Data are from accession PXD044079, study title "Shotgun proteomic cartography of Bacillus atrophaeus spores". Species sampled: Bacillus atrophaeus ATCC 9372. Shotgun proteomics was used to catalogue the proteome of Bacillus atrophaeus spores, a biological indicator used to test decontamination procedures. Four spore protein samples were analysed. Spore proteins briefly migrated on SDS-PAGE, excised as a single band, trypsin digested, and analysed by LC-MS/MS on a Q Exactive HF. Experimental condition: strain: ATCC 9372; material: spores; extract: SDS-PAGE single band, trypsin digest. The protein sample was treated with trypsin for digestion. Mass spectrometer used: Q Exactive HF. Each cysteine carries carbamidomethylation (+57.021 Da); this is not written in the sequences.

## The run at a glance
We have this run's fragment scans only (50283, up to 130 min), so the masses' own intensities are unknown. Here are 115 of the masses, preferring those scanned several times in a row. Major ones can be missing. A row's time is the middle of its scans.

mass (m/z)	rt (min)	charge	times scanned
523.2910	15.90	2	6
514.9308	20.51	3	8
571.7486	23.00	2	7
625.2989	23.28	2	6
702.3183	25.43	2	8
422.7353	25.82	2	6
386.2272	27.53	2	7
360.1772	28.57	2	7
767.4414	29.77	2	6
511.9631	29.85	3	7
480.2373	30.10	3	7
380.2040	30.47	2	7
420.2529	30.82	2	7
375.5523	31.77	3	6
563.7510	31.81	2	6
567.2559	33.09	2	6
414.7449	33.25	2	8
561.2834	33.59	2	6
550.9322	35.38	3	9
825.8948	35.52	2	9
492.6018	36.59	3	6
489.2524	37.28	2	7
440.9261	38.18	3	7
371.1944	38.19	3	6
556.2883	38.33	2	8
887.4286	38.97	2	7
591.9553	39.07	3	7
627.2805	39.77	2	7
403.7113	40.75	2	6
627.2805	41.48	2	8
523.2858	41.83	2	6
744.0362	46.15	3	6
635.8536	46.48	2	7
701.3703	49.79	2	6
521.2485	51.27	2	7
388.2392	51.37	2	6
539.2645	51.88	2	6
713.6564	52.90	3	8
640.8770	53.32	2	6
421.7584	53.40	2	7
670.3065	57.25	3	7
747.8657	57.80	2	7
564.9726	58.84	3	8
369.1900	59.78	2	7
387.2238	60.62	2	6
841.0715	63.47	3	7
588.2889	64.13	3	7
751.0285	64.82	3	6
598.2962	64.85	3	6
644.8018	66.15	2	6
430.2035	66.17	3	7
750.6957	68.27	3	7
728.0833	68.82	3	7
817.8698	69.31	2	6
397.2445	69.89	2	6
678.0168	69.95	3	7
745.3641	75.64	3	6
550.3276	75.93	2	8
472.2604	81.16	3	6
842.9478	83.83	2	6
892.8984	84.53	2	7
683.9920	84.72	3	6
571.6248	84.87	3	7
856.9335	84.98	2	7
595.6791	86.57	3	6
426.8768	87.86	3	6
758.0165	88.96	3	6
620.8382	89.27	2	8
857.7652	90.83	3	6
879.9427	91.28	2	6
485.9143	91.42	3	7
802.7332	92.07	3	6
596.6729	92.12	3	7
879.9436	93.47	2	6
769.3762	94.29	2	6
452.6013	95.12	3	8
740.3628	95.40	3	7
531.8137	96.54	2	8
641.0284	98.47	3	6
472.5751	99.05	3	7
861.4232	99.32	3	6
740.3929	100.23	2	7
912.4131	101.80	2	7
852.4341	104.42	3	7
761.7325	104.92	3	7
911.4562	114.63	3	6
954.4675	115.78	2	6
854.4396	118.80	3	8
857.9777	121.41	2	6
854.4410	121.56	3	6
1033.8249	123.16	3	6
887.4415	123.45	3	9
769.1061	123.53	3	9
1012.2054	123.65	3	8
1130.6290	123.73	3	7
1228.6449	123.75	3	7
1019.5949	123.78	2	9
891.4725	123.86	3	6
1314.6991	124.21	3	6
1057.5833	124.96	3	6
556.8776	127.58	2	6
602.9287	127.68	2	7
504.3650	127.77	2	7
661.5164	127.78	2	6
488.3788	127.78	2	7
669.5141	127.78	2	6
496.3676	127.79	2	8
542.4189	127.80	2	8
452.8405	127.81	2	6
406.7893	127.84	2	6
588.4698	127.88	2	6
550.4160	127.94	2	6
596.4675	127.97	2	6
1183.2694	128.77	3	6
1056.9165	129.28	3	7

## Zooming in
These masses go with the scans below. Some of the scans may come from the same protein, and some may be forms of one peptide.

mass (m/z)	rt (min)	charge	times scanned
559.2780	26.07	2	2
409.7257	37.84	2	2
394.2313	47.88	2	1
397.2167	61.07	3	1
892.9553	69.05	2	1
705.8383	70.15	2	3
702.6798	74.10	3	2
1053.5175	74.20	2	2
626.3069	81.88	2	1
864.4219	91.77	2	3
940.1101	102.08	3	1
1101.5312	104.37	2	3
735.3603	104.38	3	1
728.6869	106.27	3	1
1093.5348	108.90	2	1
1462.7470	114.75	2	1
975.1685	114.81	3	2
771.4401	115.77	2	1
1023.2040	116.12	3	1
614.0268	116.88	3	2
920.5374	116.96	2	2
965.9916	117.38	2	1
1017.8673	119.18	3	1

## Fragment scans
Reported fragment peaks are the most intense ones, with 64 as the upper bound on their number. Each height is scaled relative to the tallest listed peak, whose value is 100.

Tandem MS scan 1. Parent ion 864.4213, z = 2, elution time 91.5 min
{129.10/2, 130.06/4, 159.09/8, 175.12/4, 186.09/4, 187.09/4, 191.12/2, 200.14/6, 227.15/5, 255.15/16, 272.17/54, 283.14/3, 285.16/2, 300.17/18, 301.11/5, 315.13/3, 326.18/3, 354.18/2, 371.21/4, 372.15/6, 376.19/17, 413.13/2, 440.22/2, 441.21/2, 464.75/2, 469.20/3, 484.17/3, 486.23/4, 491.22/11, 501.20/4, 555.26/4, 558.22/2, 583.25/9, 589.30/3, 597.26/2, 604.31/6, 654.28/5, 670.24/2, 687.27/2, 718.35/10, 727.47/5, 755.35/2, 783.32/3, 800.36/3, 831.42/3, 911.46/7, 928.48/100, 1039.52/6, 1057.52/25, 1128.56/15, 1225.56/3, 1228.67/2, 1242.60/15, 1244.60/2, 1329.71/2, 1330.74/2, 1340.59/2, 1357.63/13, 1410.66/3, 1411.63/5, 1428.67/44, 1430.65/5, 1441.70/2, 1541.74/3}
What each peak is: 175.12 y_1; 376.19 y_3; 491.22 y_4; 604.31 y_5; 718.35 y_6; 831.42 y_7; 928.48 y_8; 464.75 y_8(2+); 1057.52 y_9; 1128.56 y_10; 1242.60 y_11; 1357.63 y_12; 1428.67 y_13; 1541.74 y_14; 300.17 b_2; 371.21 b_3; 486.23 b_4; 800.36 b_7; 911.46 y_8-NH3; 1039.52 y_9-H2O; 1410.66 y_13-H2O; 583.25 b_5-NH3; 654.28 b_6-NH3; 783.32 b_7-NH3; 272.17 a_2; 186.09 NA internal; 301.11 ADN internal; 315.13 NAE internal; 372.15 ADNA internal; 159.09 imm. W
Top hit: WIADNAEPLNIDSNR
Estimated confidence: 0.99
Source protein: Carboxylesterase (BATR1942_06670, A0ABN3ZDQ0)

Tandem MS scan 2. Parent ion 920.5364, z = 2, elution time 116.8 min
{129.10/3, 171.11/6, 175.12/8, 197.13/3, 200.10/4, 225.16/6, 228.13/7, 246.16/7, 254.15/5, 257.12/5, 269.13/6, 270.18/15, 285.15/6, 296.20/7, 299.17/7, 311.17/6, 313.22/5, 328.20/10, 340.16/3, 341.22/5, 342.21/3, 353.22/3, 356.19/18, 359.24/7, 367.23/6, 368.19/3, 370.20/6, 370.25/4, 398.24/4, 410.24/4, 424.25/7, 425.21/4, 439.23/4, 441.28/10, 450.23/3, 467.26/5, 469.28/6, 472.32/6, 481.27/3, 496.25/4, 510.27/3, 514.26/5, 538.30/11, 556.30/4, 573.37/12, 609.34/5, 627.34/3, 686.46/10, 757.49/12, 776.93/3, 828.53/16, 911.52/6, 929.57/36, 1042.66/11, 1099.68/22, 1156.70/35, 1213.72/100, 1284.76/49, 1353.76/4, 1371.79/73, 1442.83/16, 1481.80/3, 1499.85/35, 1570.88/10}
What each peak is: 175.12 y_1; 246.16 y_2; 359.24 y_3; 472.32 y_4; 573.37 y_5; 686.46 y_6; 757.49 y_7; 828.53 y_8; 929.57 y_9; 1042.66 y_10; 1099.68 y_11; 1156.70 y_12; 1213.72 y_13; 1284.76 y_14; 1371.79 y_15; 1442.83 y_16; 1499.85 y_17; 1570.88 y_18; 171.11 b_2; 270.18 b_3; 341.22 b_4; 398.24 b_5; 469.28 b_6; 556.30 b_7; 627.34 b_8; 342.21 y_3-NH3; 538.30 b_7-H2O; 609.34 b_8-H2O; 313.22 a_4; 441.28 a_6; 911.52 parent-H2O(2+); 200.10 AGA internal; 228.13 GVA internal; 285.15 GVAG internal; 299.17 VAGA internal
Top hit: IGVAGASAGGGLTAALTLLAR
Estimated confidence: 0.99
Source protein: Carboxylesterase (BATR1942_06670, A0ABN3ZDQ0)

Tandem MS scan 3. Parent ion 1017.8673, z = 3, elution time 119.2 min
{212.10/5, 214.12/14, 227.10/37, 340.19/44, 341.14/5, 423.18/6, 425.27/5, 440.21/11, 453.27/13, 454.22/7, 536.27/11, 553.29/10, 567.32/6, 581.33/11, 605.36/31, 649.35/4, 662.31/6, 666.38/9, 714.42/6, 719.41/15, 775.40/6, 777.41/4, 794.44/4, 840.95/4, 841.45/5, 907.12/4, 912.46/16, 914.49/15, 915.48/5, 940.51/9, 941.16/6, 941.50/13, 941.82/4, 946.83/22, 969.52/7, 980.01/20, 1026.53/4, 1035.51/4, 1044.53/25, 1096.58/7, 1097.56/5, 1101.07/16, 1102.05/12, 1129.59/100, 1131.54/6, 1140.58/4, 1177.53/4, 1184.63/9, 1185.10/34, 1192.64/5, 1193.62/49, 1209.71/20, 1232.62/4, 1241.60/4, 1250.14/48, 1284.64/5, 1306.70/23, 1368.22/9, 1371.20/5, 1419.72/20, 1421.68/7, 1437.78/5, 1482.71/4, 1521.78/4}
What each peak is: 714.42 y_6; 940.51 y_8; 1209.71 y_10; 605.36 y_10(2+); 719.41 y_12(2+); 840.95 y_14(2+); 914.49 y_15(2+); 980.01 y_16(2+); 1044.53 y_17(2+); 1101.07 y_18(2+); 1129.59 y_19(2+); 1193.62 y_20(2+); 1250.14 y_21(2+); 1306.70 y_22(2+); 1371.20 y_23(2+); 1419.72 y_24(2+); 946.83 y_24(3+); 214.12 b_2; 440.21 b_4; 553.29 b_5; 666.38 b_6; 794.44 b_7; 1035.51 y_17-H2O(2+); 1185.10 y_20-NH3(2+); 423.18 b_4-NH3; 536.27 b_5-NH3; 649.35 b_6-NH3; 777.41 b_7-NH3; 1482.71 b_13-NH3; 212.10 NP internal; 227.10 PE internal; 340.19 PEL internal; 341.14 NPE internal; 453.27 PELL internal; 581.33 PELLQ internal; 841.45 y_14(2+) iso1
Top hit: VNPELLQGLEMFQDLDLRPENLQAIR
Estimated confidence: 0.99
Source protein: Carboxylesterase (BATR1942_06670, A0ABN3ZDQ0)

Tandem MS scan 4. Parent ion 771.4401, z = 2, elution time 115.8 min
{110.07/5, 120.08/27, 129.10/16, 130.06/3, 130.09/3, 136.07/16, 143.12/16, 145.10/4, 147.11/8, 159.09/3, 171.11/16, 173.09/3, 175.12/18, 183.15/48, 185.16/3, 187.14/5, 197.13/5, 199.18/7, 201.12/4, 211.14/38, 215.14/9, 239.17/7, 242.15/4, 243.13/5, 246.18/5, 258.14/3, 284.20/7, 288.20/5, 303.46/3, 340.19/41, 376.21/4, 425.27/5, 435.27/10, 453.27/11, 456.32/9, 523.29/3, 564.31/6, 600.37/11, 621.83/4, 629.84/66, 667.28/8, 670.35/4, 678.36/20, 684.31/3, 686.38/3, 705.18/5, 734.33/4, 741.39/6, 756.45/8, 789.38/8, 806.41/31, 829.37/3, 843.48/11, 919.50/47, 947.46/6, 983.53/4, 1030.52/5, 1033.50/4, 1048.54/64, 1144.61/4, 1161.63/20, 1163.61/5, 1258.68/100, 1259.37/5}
What each peak is: 175.12 y_1; 288.20 y_2; 435.27 y_3; 564.31 y_4; 678.36 y_5; 806.41 y_6; 919.50 y_7; 1048.54 y_8; 1161.63 y_9; 1258.68 y_10; 629.84 y_10(2+); 686.38 y_11(2+); 171.11 b_2; 284.20 b_3; 789.38 y_6-NH3; 1030.52 y_8-H2O; 143.12 a_2; 183.15 IP-CO internal; 211.14 IP internal; 215.14 LE-CO internal; 242.15 IQ internal; 243.13 LE internal; 340.19 PLE internal; 453.27 IPLE internal; 120.08 imm. F
Top hit: GLIPLEIQNEFLR
Estimated confidence: 0.99
Source protein: N-acetyltransferase domain-containing protein (BATR1942_01365, A0ABM5LTZ6)

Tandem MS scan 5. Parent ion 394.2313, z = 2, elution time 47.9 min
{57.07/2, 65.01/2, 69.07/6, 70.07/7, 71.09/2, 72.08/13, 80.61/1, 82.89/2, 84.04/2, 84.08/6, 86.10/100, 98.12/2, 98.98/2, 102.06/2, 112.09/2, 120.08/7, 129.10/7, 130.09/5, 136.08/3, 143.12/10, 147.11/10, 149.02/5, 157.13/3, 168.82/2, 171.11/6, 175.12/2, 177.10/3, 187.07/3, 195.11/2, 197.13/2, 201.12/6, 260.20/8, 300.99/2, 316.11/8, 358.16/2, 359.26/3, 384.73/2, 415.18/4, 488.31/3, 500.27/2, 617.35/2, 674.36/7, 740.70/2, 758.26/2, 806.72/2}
What each peak is: 147.11 y_1; 260.20 y_2; 359.26 y_3; 488.31 y_4; 617.35 y_5; 674.36 y_6; 171.11 b_2; 129.10 y_1-H2O; 130.09 y_1-NH3; 143.12 a_2; 187.07 GE internal; 316.11 GEE internal; 415.18 GEEV internal; 72.08 imm. V; 84.04 imm. E-H2O; 84.08 imm. K-NH3; 86.10 imm. L/I; 102.06 imm. E
Top hit: IGEEVLK
Estimated confidence: 0.99
Source protein: Gluconeogenesis factor (BATR1942_15285, A0ABM5M1P4)

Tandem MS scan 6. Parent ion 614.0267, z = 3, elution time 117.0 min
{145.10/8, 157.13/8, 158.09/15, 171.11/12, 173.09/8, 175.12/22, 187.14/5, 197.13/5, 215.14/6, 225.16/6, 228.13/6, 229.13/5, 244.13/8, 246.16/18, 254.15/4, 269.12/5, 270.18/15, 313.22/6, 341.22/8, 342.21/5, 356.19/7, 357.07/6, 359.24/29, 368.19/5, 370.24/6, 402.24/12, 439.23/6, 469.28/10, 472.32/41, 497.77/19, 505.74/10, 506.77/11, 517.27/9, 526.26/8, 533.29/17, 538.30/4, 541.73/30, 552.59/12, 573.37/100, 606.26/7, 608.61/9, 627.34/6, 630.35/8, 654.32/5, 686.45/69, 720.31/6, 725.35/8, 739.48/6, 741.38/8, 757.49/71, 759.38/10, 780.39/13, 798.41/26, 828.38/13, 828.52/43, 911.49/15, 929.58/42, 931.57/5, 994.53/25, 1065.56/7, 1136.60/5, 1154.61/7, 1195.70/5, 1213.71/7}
The same neutral mass as scan 2, in a different charge state and at about the same time. The peaks in common include scan 2's y_2, y_3, y_4, y_5, y_6, y_7, y_8 and y_9.
What each peak is: 175.12 y_1; 246.16 y_2; 359.24 y_3; 472.32 y_4; 573.37 y_5; 686.45 y_6; 757.49 y_7; 828.52 y_8; 929.58 y_9; 171.11 b_2; 270.18 b_3; 341.22 b_4; 469.28 b_6; 627.34 b_8; 741.38 b_10; 798.41 b_11; 911.49 b_12; 1154.61 b_15; 158.09 y_1-NH3; 229.13 y_2-NH3; 342.21 y_3-NH3; 739.48 y_7-H2O; 370.24 y_7-H2O(2+); 538.30 b_7-H2O; 780.39 b_11-H2O; 994.53 b_13-H2O; 1065.56 b_14-H2O; 1136.60 b_15-H2O; 313.22 a_4; 145.10 TA-CO internal; 173.09 TA internal; 187.14 LT-CO internal; 197.13 LT-H2O internal; 215.14 LT internal; 228.13 GVA internal; 244.13 TAA internal
Top hit: IGVAGASAGGGLTAALTLLAR
Estimated confidence: 0.99
Source protein: Carboxylesterase (BATR1942_06670, A0ABN3ZDQ0)

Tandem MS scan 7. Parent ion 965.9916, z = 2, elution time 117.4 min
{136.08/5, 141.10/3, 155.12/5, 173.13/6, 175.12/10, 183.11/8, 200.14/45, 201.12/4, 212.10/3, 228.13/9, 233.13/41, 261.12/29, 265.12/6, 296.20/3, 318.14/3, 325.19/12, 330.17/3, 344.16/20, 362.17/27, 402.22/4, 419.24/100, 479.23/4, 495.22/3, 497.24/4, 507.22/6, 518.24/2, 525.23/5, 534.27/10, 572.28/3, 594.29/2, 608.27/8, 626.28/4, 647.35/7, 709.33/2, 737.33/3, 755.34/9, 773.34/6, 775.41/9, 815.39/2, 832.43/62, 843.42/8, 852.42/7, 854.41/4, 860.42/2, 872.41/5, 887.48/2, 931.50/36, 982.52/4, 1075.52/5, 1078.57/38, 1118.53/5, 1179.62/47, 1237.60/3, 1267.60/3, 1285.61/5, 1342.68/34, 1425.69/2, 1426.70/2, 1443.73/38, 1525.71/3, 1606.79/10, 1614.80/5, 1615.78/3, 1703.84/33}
What each peak is: 175.12 y_1; 419.24 y_3; 534.27 y_4; 647.35 y_5; 775.41 y_6; 832.43 y_7; 931.50 y_8; 1078.57 y_9; 1179.62 y_10; 1342.68 y_11; 1443.73 y_12; 1606.79 y_13; 1703.84 y_14; 852.42 y_14(2+); 228.13 b_2; 325.19 b_3; 402.22 y_3-NH3; 1426.70 y_12-NH3; 843.42 y_14-H2O(2+); 572.28 b_5-NH3; 1267.60 b_11-NH3; 200.14 a_2; 233.13 PY-CO internal; 261.12 PY internal; 265.12 YT internal; 344.16 PYT-H2O internal; 362.17 PYT internal; 525.23 PYTY internal; 626.28 PYTYT internal; 136.08 imm. Y
Top hit: NLPYTYTFVGQLDPFR
Estimated confidence: 0.99
Source protein: Carboxylesterase (BATR1942_06670, A0ABN3ZDQ0)

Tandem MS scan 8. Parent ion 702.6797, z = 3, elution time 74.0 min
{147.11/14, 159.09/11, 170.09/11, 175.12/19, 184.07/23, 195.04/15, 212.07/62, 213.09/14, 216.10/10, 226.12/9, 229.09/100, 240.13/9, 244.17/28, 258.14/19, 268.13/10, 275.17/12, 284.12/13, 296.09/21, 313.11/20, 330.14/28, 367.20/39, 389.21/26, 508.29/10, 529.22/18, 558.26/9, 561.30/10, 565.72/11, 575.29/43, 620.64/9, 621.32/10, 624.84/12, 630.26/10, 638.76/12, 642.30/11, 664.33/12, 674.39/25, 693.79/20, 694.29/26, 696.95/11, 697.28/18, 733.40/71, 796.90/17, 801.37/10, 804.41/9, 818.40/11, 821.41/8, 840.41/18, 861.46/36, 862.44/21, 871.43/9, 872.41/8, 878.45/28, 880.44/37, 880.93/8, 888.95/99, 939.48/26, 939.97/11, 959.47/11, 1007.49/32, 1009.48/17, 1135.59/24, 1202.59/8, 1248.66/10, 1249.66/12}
What each peak is: 147.11 y_1; 275.17 y_2; 389.21 y_3; 575.29 y_4; 878.45 y_7; 1007.49 y_8; 1135.59 y_9; 1248.66 y_10; 624.84 y_10(2+); 796.90 y_13(2+); 840.41 y_14(2+); 888.95 y_15(2+); 939.48 y_16(2+); 229.09 b_2; 330.14 b_3; 258.14 y_2-NH3; 558.26 y_4-NH3; 804.41 y_6-NH3; 880.44 y_15-NH3(2+); 212.07 b_2-NH3; 313.11 b_3-NH3; 216.10 NT internal; 529.22 PSTNE internal; 642.30 PSTNEI internal; 159.09 imm. W; 1249.66 y_10 iso1
Top hit: NNTPSTNEIKEGFVWNQK
Estimated confidence: 0.99
Source protein: Carboxylesterase (BATR1942_06670, A0ABN3ZDQ0)

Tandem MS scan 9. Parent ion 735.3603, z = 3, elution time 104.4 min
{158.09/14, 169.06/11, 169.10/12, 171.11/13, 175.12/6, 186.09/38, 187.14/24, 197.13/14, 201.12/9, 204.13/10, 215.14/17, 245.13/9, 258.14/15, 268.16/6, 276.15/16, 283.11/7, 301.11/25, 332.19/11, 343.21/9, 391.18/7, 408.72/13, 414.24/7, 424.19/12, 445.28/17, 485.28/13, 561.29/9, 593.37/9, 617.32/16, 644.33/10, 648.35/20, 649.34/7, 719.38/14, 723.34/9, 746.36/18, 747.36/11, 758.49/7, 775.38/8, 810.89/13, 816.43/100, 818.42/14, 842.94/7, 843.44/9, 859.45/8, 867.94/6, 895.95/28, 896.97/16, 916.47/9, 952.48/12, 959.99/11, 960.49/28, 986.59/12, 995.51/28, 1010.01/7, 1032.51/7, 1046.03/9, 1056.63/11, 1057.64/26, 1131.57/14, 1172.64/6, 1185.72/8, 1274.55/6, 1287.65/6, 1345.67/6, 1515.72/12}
What each peak is: 175.12 y_1; 343.21 y_3; 414.24 y_4; 485.28 y_5; 648.35 y_6; 719.38 y_7; 816.43 y_8; 408.72 y_8(2+); 424.19 b_3; 723.34 b_6; 158.09 y_1-NH3; 283.11 a_2
Top hit: M[Oxidation]YLGEIYGTDNIPAYAAPAR as its M+2 isotope
Estimated confidence: 0.90
Source protein: Carboxylesterase (BATR1942_06670, A0ABN3ZDQ0)
Another precursor seems to contribute: NADIGLAFDGDGDRLIAVDEK (3+, m/z 735.37): 186.09 b_2; 276.15 y_2; 301.11 b_3; 391.18 y_3; 561.29 y_5; 1287.65 y_12

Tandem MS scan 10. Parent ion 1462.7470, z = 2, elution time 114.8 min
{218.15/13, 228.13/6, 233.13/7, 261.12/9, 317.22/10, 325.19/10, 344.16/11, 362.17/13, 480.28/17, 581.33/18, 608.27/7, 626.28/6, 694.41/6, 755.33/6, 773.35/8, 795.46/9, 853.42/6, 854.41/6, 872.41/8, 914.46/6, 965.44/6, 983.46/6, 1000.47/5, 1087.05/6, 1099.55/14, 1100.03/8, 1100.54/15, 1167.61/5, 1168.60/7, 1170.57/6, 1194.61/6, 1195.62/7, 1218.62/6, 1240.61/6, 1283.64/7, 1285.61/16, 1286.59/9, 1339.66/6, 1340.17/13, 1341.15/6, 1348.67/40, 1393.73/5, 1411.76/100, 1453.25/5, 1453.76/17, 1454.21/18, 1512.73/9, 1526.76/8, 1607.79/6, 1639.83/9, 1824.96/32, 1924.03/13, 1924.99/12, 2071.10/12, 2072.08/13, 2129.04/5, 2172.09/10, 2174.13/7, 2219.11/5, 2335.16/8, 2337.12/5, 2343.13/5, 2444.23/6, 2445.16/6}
What each peak is: 218.15 y_2; 317.22 y_3; 480.28 y_4; 581.33 y_5; 694.41 y_6; 795.46 y_7; 1411.76 y_12; 1526.76 y_13; 1824.96 y_16; 1924.03 y_17; 2071.10 y_18; 2172.09 y_19; 2335.16 y_20; 1218.62 y_21(2+); 1348.67 y_23(2+); 228.13 b_2; 325.19 b_3; 853.42 b_7; 1000.47 b_8; 1099.55 b_9; 1512.73 b_13; 2129.04 b_18; 2343.13 b_20; 2444.23 b_21; 1393.73 y_12-H2O; 1339.66 y_23-H2O(2+); 1340.17 y_23-NH3(2+); 983.46 b_8-NH3; 1453.25 parent-H2O(2+); 1453.76 parent-NH3(2+); 233.13 PY-CO internal; 261.12 PY internal; 344.16 PYT-H2O internal; 362.17 PYT internal; 626.28 PYTYT internal; 773.35 PYTYTF internal
Top hit: NLPYTYTFVGQLDPFRSETLTYVAK as its M+1 isotope
Estimated confidence: 0.99
Source protein: Carboxylesterase (BATR1942_06670, A0ABN3ZDQ0)

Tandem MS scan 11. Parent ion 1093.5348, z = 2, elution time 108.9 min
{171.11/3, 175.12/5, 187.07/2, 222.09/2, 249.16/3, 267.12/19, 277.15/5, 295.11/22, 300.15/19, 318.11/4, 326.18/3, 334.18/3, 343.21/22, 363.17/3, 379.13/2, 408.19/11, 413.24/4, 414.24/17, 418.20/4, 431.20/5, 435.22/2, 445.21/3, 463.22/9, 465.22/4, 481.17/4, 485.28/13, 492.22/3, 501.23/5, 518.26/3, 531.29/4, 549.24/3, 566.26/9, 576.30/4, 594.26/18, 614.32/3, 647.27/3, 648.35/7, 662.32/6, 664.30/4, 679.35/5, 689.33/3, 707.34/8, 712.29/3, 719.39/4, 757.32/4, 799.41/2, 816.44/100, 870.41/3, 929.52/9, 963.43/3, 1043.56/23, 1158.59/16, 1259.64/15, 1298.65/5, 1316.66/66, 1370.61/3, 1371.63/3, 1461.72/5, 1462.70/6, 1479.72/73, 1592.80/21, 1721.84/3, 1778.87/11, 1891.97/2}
What each peak is: 175.12 y_1; 343.21 y_3; 414.24 y_4; 485.28 y_5; 648.35 y_6; 719.39 y_7; 816.44 y_8; 929.52 y_9; 1043.56 y_10; 1158.59 y_11; 1259.64 y_12; 1316.66 y_13; 1479.72 y_14; 1592.80 y_15; 1721.84 y_16; 1778.87 y_17; 1891.97 y_18; 295.11 b_2; 408.19 b_3; 465.22 b_4; 594.26 b_5; 707.34 b_6; 870.41 b_7; 1370.61 b_12; 326.18 y_3-NH3; 799.41 y_8-NH3; 1298.65 y_13-H2O; 1461.72 y_14-H2O; 1462.70 y_14-NH3; 689.33 b_6-H2O; 267.12 a_2; 566.26 a_5; 679.35 a_6; 171.11 LG internal; 187.07 GE internal; 249.16 YL-CO internal; 277.15 YL internal; 300.15 LGE internal; 334.18 YLG internal; 413.24 LGEI internal; 435.22 IYGT internal; 463.22 YLGE internal; 1371.63 b_12 iso1
Top hit: MYLGEIYGTDNIPAYAAPAR
Estimated confidence: 0.99
Source protein: Carboxylesterase (BATR1942_06670, A0ABN3ZDQ0)

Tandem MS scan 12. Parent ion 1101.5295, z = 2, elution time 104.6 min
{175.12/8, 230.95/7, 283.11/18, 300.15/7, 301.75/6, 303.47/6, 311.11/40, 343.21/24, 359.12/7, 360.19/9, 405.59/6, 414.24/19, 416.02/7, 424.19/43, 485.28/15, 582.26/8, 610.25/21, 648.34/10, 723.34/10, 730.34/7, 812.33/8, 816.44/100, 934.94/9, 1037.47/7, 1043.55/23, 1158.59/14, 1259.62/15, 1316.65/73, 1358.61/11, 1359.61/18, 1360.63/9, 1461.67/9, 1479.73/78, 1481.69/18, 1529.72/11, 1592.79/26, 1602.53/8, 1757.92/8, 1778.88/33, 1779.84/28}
Against scan 11, this peptide measures about 15.99 Da heavier. Shared peaks include that scan's y_8, y_10, y_11, y_12, y_13, y_14, y_15 and y_17. Shifted by that mass: that scan's b_2 to 311.11, b_3 to 424.19, b_5 to 610.25, b_6 to 723.34.
What each peak is: 175.12 y_1; 343.21 y_3; 414.24 y_4; 485.28 y_5; 648.34 y_6; 816.44 y_8; 1043.55 y_10; 1158.59 y_11; 1259.62 y_12; 1316.65 y_13; 1479.73 y_14; 1592.79 y_15; 1778.88 y_17; 311.11 b_2; 424.19 b_3; 610.25 b_5; 723.34 b_6; 360.19 b_3-CH4SO; 283.11 a_2; 300.15 LGE internal
Top hit: M[Oxidation]YLGEIYGTDNIPAYAAPAR
Estimated confidence: 0.99
Source protein: Carboxylesterase (BATR1942_06670, A0ABN3ZDQ0)

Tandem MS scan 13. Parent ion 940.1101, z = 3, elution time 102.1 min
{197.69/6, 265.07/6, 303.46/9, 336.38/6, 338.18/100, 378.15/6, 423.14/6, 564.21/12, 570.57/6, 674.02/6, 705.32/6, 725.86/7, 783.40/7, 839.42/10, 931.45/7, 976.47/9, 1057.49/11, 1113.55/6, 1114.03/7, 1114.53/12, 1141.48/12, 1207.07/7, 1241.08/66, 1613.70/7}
What each peak is: 338.18 y_2; 725.86 y_13(2+); 839.42 y_15(2+); 1057.49 y_19(2+); 1114.03 y_20(2+); 705.32 b_6; 1141.48 b_10; 1241.08 b_23(2+); 1114.53 y_20(2+) iso1
Top hit: M[Oxidation]YLGE[Dehydrated]IYGTDNIPAYAAPARAEDYR
Estimated confidence: 0.30
Source protein: Carboxylesterase (BATR1942_06670, A0ABN3ZDQ0), if the peptide is right

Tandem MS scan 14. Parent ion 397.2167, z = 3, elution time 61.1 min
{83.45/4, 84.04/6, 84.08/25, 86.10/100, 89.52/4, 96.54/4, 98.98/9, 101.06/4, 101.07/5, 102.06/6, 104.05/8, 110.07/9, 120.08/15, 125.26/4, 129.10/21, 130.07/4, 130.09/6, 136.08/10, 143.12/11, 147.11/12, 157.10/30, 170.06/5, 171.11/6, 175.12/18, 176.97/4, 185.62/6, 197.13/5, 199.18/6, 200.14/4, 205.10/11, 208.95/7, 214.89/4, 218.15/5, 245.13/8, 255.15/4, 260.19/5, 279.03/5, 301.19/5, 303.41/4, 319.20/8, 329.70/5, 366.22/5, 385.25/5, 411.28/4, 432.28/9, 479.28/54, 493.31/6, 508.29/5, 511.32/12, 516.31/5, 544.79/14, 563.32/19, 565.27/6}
What each peak is: 175.12 y_1; 329.70 y_5(2+); 479.28 y_8(2+); 544.79 y_9(2+); 205.10 a_2; 84.04 imm. E-H2O; 86.10 imm. L/I; 102.06 imm. E; 104.05 imm. M
Top hit: TMGLEVIRDR
Estimated confidence: 0.90
Source protein: Gluconeogenesis factor (BATR1942_15285, A0ABM5M1P4)

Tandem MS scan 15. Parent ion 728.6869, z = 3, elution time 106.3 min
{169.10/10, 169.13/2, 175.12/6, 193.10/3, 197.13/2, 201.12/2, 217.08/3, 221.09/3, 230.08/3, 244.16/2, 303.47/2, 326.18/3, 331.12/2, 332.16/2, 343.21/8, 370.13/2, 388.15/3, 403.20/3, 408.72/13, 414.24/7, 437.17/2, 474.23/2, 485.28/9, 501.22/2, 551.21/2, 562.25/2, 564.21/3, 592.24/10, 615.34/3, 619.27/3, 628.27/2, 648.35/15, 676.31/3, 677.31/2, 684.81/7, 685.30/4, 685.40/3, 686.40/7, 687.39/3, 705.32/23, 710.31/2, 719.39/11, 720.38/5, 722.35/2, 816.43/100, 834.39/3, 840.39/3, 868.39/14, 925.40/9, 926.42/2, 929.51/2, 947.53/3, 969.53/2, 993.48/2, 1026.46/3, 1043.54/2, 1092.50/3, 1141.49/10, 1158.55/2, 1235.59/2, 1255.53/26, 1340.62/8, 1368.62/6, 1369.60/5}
Compared with scan 12, the neutral mass is about 18.01 Da lighter. The peaks in common include that scan's y_1, y_3, y_4, y_5, y_6 and y_8. Shifted by that mass: scan 12's b_5 to 592.24, b_6 to 705.32.
What each peak is: 175.12 y_1; 343.21 y_3; 414.24 y_4; 485.28 y_5; 648.35 y_6; 719.39 y_7; 816.43 y_8; 408.72 y_8(2+); 592.24 b_5; 705.32 b_6; 868.39 b_7; 925.40 b_8; 1026.46 b_9; 1141.49 b_10; 1255.53 b_11; 1368.62 b_12; 326.18 y_3-NH3; 1340.62 a_12; 169.10 PA internal; 193.10 YG-CO internal; 217.08 TD internal; 221.09 YG internal; 230.08 DN internal; 331.12 TDN internal; 332.16 PAY internal; 388.15 GTDN internal; 403.20 PAYA internal; 437.17 YGTD internal; 474.23 PAYAA internal
Top hit: M[Oxidation]YLGE[Dehydrated]IYGTDNIPAYAAPAR
Estimated confidence: 0.80
Source protein: Carboxylesterase (BATR1942_06670, A0ABN3ZDQ0), if the peptide is right

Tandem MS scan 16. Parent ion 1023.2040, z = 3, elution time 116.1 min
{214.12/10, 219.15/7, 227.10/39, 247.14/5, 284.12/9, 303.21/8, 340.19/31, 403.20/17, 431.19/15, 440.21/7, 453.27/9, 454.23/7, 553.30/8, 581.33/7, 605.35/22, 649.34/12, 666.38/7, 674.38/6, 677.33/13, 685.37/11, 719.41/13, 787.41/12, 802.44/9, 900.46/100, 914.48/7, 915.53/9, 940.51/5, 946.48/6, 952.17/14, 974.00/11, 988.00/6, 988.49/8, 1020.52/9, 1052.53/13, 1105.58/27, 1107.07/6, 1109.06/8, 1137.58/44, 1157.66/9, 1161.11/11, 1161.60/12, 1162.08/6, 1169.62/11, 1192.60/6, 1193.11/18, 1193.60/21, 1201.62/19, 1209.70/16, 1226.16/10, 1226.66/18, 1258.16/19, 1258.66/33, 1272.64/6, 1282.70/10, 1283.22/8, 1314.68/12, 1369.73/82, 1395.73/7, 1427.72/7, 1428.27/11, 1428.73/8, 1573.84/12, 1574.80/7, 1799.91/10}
Compared with scan 3, the neutral mass is about 16.01 Da heavier. Recurring here: that scan's b_4, b_5, b_6, y_8, y_10, y_10(2+), y_12(2+) and y_15(2+). Shifted by that mass, divided by the ion's charge: scan 3's y_16(2+) to 988.00, y_17(2+) to 1052.53, y_18(2+) to 1109.06, y_19(2+) to 1137.58, y_20(2+) to 1201.62.
What each peak is: 940.51 y_8; 1209.70 y_10; 605.35 y_10(2+); 719.41 y_12(2+); 914.48 y_15(2+); 988.00 y_16(2+); 1052.53 y_17(2+); 1109.06 y_18(2+); 1137.58 y_19(2+); 1201.62 y_20(2+); 1258.16 y_21(2+); 1314.68 y_22(2+); 1427.72 y_24(2+); 214.12 b_2; 440.21 b_4; 553.30 b_5; 666.38 b_6; 1020.52 y_17-CH4SO(2+); 1105.58 y_19-CH4SO(2+); 1192.60 y_20-H2O(2+); 1193.11 y_20-NH3(2+); 1282.70 y_22-CH4SO(2+); 1395.73 y_24-CH4SO(2+); 340.19 PEL internal; 454.23 NPEL internal; 581.33 PELLQ internal; 988.49 y_16(2+) iso1; 1258.66 y_21(2+) iso1
Top hit: VNPELLQGLEM[Oxidation]FQDLDLRPENLQAIR
Estimated confidence: 0.90
Source protein: Carboxylesterase (BATR1942_06670, A0ABN3ZDQ0)

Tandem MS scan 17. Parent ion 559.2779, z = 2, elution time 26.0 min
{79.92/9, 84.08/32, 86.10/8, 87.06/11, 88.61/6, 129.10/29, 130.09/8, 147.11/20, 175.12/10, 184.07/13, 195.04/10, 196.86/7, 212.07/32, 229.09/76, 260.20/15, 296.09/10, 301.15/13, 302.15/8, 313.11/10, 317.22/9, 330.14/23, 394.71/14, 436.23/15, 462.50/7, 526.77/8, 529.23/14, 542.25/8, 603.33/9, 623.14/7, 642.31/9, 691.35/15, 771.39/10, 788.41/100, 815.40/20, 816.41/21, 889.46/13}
Against scan 8, the neutral mass is about 988.48 Da lighter. Recurring here: scan 8's b_2, b_3 and y_1. Shifted by that mass, divided by the ion's charge: that scan's y_15(2+) to 394.71 (y_7(2+) here).
What each peak is: 147.11 y_1; 260.20 y_2; 691.35 y_6; 788.41 y_7; 394.71 y_7(2+); 889.46 y_8; 229.09 b_2; 330.14 b_3; 129.10 y_1-H2O; 130.09 y_1-NH3; 771.39 y_7-NH3; 436.23 y_8-H2O(2+); 212.07 b_2-NH3; 313.11 b_3-NH3; 87.06 a_1; 529.23 PSTNE internal; 642.31 PSTNEI internal; 84.08 imm. K-NH3; 86.10 imm. L/I
Top hit: NNTPSTNEIK
Estimated confidence: 0.99
Source protein: Carboxylesterase (BATR1942_06670, A0ABN3ZDQ0)

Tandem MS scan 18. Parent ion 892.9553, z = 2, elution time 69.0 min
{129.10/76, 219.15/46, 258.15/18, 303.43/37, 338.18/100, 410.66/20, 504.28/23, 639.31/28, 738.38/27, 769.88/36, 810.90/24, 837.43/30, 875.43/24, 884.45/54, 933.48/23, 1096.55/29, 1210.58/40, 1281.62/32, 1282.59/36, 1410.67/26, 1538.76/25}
What each peak is: 338.18 y_2; 639.31 y_5; 738.38 y_6; 837.43 y_7; 1096.55 y_9; 1210.58 y_10; 1281.62 y_11; 1410.67 y_12; 1538.76 y_13; 769.88 y_13(2+); 504.28 b_4; 810.90 y_14-NH3(2+); 219.15 a_2; 884.45 parent-NH3(2+)
Top hit: FVKEANCVVVSVDYR
Estimated confidence: 0.99
Source protein: Carboxylesterase (BATR1942_06670, A0ABN3ZDQ0)

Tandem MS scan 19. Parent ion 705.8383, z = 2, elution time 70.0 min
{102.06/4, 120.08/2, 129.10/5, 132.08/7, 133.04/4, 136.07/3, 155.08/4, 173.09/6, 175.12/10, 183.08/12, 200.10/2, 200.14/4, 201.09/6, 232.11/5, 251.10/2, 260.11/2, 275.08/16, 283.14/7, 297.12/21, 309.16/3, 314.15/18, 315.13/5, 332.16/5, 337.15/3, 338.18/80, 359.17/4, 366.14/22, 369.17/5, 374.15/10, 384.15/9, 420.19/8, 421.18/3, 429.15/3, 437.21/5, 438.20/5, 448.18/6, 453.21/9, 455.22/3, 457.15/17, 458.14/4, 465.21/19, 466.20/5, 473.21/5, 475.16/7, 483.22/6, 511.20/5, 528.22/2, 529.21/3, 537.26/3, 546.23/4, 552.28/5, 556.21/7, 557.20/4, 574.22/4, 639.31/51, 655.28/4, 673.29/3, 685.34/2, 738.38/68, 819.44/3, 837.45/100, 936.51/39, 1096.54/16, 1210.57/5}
Relative to scan 18, this peptide measures about 374.23 Da lighter. Recurring here: scan 18's y_2, y_5, y_6, y_7 and y_9.
What each peak is: 175.12 y_1; 338.18 y_2; 453.21 y_3; 552.28 y_4; 639.31 y_5; 738.38 y_6; 837.45 y_7; 936.51 y_8; 1096.54 y_9; 201.09 b_2; 315.13 b_3; 475.16 b_4; 574.22 b_5; 673.29 b_6; 183.08 b_2-H2O; 297.12 b_3-H2O; 457.15 b_4-H2O; 556.21 b_5-H2O; 557.20 b_5-NH3; 655.28 b_6-H2O; 102.06 a_1; 173.09 a_2; 546.23 a_5; 232.11 CV-CO internal; 260.11 CV internal; 275.08 NC internal; 359.17 CVV internal; 133.04 imm. C(cam); 136.07 imm. Y
Top hit: EANCVVVSVDYR
Estimated confidence: 0.99
Source protein: Carboxylesterase (BATR1942_06670, A0ABN3ZDQ0)

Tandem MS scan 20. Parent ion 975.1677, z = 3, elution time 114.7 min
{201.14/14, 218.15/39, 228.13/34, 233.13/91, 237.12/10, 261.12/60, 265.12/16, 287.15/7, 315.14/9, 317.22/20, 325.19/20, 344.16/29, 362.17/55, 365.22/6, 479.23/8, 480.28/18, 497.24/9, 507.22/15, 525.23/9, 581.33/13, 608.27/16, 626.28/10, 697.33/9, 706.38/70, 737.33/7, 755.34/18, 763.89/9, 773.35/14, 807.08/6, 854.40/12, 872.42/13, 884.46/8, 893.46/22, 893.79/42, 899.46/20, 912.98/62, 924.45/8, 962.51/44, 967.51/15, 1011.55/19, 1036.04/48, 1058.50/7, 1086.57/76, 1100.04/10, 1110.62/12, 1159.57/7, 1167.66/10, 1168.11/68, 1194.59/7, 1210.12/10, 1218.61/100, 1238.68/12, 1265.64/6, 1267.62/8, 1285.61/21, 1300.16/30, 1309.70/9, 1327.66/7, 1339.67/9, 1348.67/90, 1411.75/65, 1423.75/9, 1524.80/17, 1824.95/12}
Relative to scan 7, this peptide measures about 992.51 Da heavier. Recurring here: scan 7's b_2 and b_3. Shifted by that mass, divided by the ion's charge: scan 7's y_3 to 1411.75 (y_12 here), y_7 to 1824.95 (y_16 here), y_14(2+) to 1348.67 (y_23(2+) here).
What each peak is: 218.15 y_2; 317.22 y_3; 480.28 y_4; 581.33 y_5; 1411.75 y_12; 706.38 y_12(2+); 763.89 y_13(2+); 884.46 y_15(2+); 1824.95 y_16; 912.98 y_16(2+); 962.51 y_17(2+); 1036.04 y_18(2+); 1086.57 y_19(2+); 1168.11 y_20(2+); 1218.61 y_21(2+); 1300.16 y_22(2+); 1348.67 y_23(2+); 899.46 y_23(3+); 228.13 b_2; 325.19 b_3; 1159.57 y_20-NH3(2+); 1210.12 y_21-NH3(2+); 1339.67 y_23-H2O(2+); 233.13 PY-CO internal; 237.12 YT-CO internal; 261.12 PY internal; 265.12 YT internal; 344.16 PYT-H2O internal; 362.17 PYT internal; 525.23 PYTY internal; 626.28 PYTYT internal; 773.35 PYTYTF internal
Top hit: NLPYTYTFVGQLDPFRSETLTYVAK
Estimated confidence: 0.99
Source protein: Carboxylesterase (BATR1942_06670, A0ABN3ZDQ0)

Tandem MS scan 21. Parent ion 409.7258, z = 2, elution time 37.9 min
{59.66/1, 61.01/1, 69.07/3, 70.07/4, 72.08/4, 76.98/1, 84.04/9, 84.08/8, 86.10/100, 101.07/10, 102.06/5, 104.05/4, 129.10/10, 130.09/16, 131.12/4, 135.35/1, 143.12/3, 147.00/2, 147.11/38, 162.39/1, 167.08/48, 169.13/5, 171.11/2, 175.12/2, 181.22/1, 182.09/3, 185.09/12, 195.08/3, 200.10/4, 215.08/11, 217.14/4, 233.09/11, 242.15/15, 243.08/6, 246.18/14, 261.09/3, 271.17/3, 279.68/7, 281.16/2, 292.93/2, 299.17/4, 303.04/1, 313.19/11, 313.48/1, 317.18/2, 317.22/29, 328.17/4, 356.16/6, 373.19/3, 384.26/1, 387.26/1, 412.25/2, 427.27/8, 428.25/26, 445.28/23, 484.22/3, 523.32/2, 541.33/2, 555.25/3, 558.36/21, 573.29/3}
What each peak is: 147.11 y_1; 246.18 y_2; 317.22 y_3; 445.28 y_4; 558.36 y_5; 279.68 y_5(2+); 261.09 b_2; 129.10 y_1-H2O; 130.09 y_1-NH3; 427.27 y_4-H2O; 428.25 y_4-NH3; 541.33 y_5-NH3; 271.17 y_5-NH3(2+); 243.08 b_2-H2O; 356.16 b_3-H2O; 484.22 b_4-H2O; 555.25 b_5-H2O; 102.06 a_1; 233.09 a_2; 143.12 AV-CO internal; 171.11 AV internal; 200.10 QA internal; 242.15 IQ internal; 299.17 QAV internal; 313.19 IQA internal; 373.19 MIQ internal; 412.25 IQAV internal; 72.08 imm. V; 84.04 imm. E-H2O; 84.08 imm. K-NH3; 86.10 imm. L/I; 101.07 imm. Q; 104.05 imm. M
Top hit: EMIQAVK
Estimated confidence: 0.99
Source protein: Carboxylesterase (BATR1942_06670, A0ABN3ZDQ0)

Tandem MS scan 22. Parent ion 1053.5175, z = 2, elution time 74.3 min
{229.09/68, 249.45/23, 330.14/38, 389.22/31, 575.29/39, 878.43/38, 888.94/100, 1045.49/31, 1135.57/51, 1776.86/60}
Same neutral mass as scan 8, in a different charge state and at about the same time. Shared peaks include scan 8's b_2, b_3, y_3, y_4, y_9 and y_15(2+).
What each peak is: 389.22 y_3; 575.29 y_4; 1135.57 y_9; 1776.86 y_15; 888.94 y_15(2+); 229.09 b_2; 330.14 b_3
Top hit: NNTPSTNEIKEGFVWNQK
Estimated confidence: 0.90
Source protein: Carboxylesterase (BATR1942_06670, A0ABN3ZDQ0)

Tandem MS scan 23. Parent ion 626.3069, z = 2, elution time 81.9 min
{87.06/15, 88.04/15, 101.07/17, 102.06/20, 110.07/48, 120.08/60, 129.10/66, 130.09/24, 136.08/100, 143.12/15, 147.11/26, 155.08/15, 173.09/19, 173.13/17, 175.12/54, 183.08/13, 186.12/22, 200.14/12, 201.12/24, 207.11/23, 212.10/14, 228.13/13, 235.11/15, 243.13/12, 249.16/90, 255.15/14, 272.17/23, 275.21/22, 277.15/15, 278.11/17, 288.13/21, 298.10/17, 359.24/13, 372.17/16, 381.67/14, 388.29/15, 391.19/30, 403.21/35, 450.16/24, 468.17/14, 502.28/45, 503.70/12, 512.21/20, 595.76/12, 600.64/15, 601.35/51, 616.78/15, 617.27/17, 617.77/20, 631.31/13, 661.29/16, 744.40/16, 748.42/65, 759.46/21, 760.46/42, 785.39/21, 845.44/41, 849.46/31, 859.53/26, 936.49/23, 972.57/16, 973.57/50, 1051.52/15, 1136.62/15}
What each peak is: 175.12 y_1; 272.17 y_2; 403.21 y_3; 502.28 y_4; 601.35 y_5; 748.42 y_6; 849.46 y_7; 936.49 y_8; 1051.52 y_9; 255.15 y_2-NH3; 183.08 b_2-H2O; 298.10 b_3-H2O; 102.06 a_1; 173.09 a_2; 88.04 imm. D; 120.08 imm. F
Top hit: EADSTFVVMPR
Estimated confidence: 0.99
Source protein: ATP-dependent helicase (BATR1942_08930, A0ABM5LXS9)

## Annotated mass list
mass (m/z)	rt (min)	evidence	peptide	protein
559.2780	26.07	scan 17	NNTPSTNEIK	Carboxylesterase (A0ABN3ZDQ0)
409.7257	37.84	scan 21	EMIQAVK	Carboxylesterase (A0ABN3ZDQ0)
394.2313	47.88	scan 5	IGEEVLK	Gluconeogenesis factor (A0ABM5M1P4)
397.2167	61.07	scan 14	TMGLEVIRDR	Gluconeogenesis factor (A0ABM5M1P4)
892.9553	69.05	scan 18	FVKEANCVVVSVDYR	Carboxylesterase (A0ABN3ZDQ0)
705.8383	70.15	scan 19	EANCVVVSVDYR	Carboxylesterase (A0ABN3ZDQ0)
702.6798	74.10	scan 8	NNTPSTNEIKEGFVWNQK	Carboxylesterase (A0ABN3ZDQ0)
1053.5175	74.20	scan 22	NNTPSTNEIKEGFVWNQK	Carboxylesterase (A0ABN3ZDQ0)
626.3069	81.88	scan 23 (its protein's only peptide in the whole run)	EADSTFVVMPR	ATP-dependent helicase (A0ABM5LXS9) (rests on one peptide)
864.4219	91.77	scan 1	WIADNAEPLNIDSNR	Carboxylesterase (A0ABN3ZDQ0)
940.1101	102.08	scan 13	M[Oxidation]YLGE[Dehydrated]IYGTDNIPAYAAPARAEDYR (only a guess)	Carboxylesterase (A0ABN3ZDQ0), if the peptide is right
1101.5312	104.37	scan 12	M[Oxidation]YLGEIYGTDNIPAYAAPAR	Carboxylesterase (A0ABN3ZDQ0)
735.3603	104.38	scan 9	M[Oxidation]YLGEIYGTDNIPAYAAPAR as its M+2 isotope	Carboxylesterase (A0ABN3ZDQ0)
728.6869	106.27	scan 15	M[Oxidation]YLGE[Dehydrated]IYGTDNIPAYAAPAR (uncertain)	Carboxylesterase (A0ABN3ZDQ0), if the peptide is right
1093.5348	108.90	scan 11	MYLGEIYGTDNIPAYAAPAR	Carboxylesterase (A0ABN3ZDQ0)
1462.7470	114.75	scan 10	NLPYTYTFVGQLDPFRSETLTYVAK as its M+1 isotope	Carboxylesterase (A0ABN3ZDQ0)
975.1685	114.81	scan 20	NLPYTYTFVGQLDPFRSETLTYVAK	Carboxylesterase (A0ABN3ZDQ0)
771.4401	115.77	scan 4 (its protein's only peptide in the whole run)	GLIPLEIQNEFLR	N-acetyltransferase domain-containing protein (A0ABM5LTZ6) (rests on one peptide)
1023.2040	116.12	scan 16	VNPELLQGLEM[Oxidation]FQDLDLRPENLQAIR	Carboxylesterase (A0ABN3ZDQ0)
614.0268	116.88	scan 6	IGVAGASAGGGLTAALTLLAR	Carboxylesterase (A0ABN3ZDQ0)
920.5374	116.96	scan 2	IGVAGASAGGGLTAALTLLAR	Carboxylesterase (A0ABN3ZDQ0)
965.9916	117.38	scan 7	NLPYTYTFVGQLDPFR	Carboxylesterase (A0ABN3ZDQ0)
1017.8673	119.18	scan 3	VNPELLQGLEMFQDLDLRPENLQAIR	Carboxylesterase (A0ABN3ZDQ0)

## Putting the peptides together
- Scans 1, 2, 3, 6, 7, 8, 9, 10, 11, 12, 16, 17, 18, 19, 20, 21 and 22: 11 peptides of Carboxylesterase (BATR1942_06670, A0ABN3ZDQ0). These scans cover residues 5-30, 101-115, 135-170, 191-208, 216-235, 241-265 and 301-307 of its 318 residues. Scans 13 and 15 may belong here too.
- Scans 5 and 14: 2 peptides of Gluconeogenesis factor (BATR1942_15285, A0ABM5M1P4). These scans cover residues 202-208 and 282-291 of its 317 residues.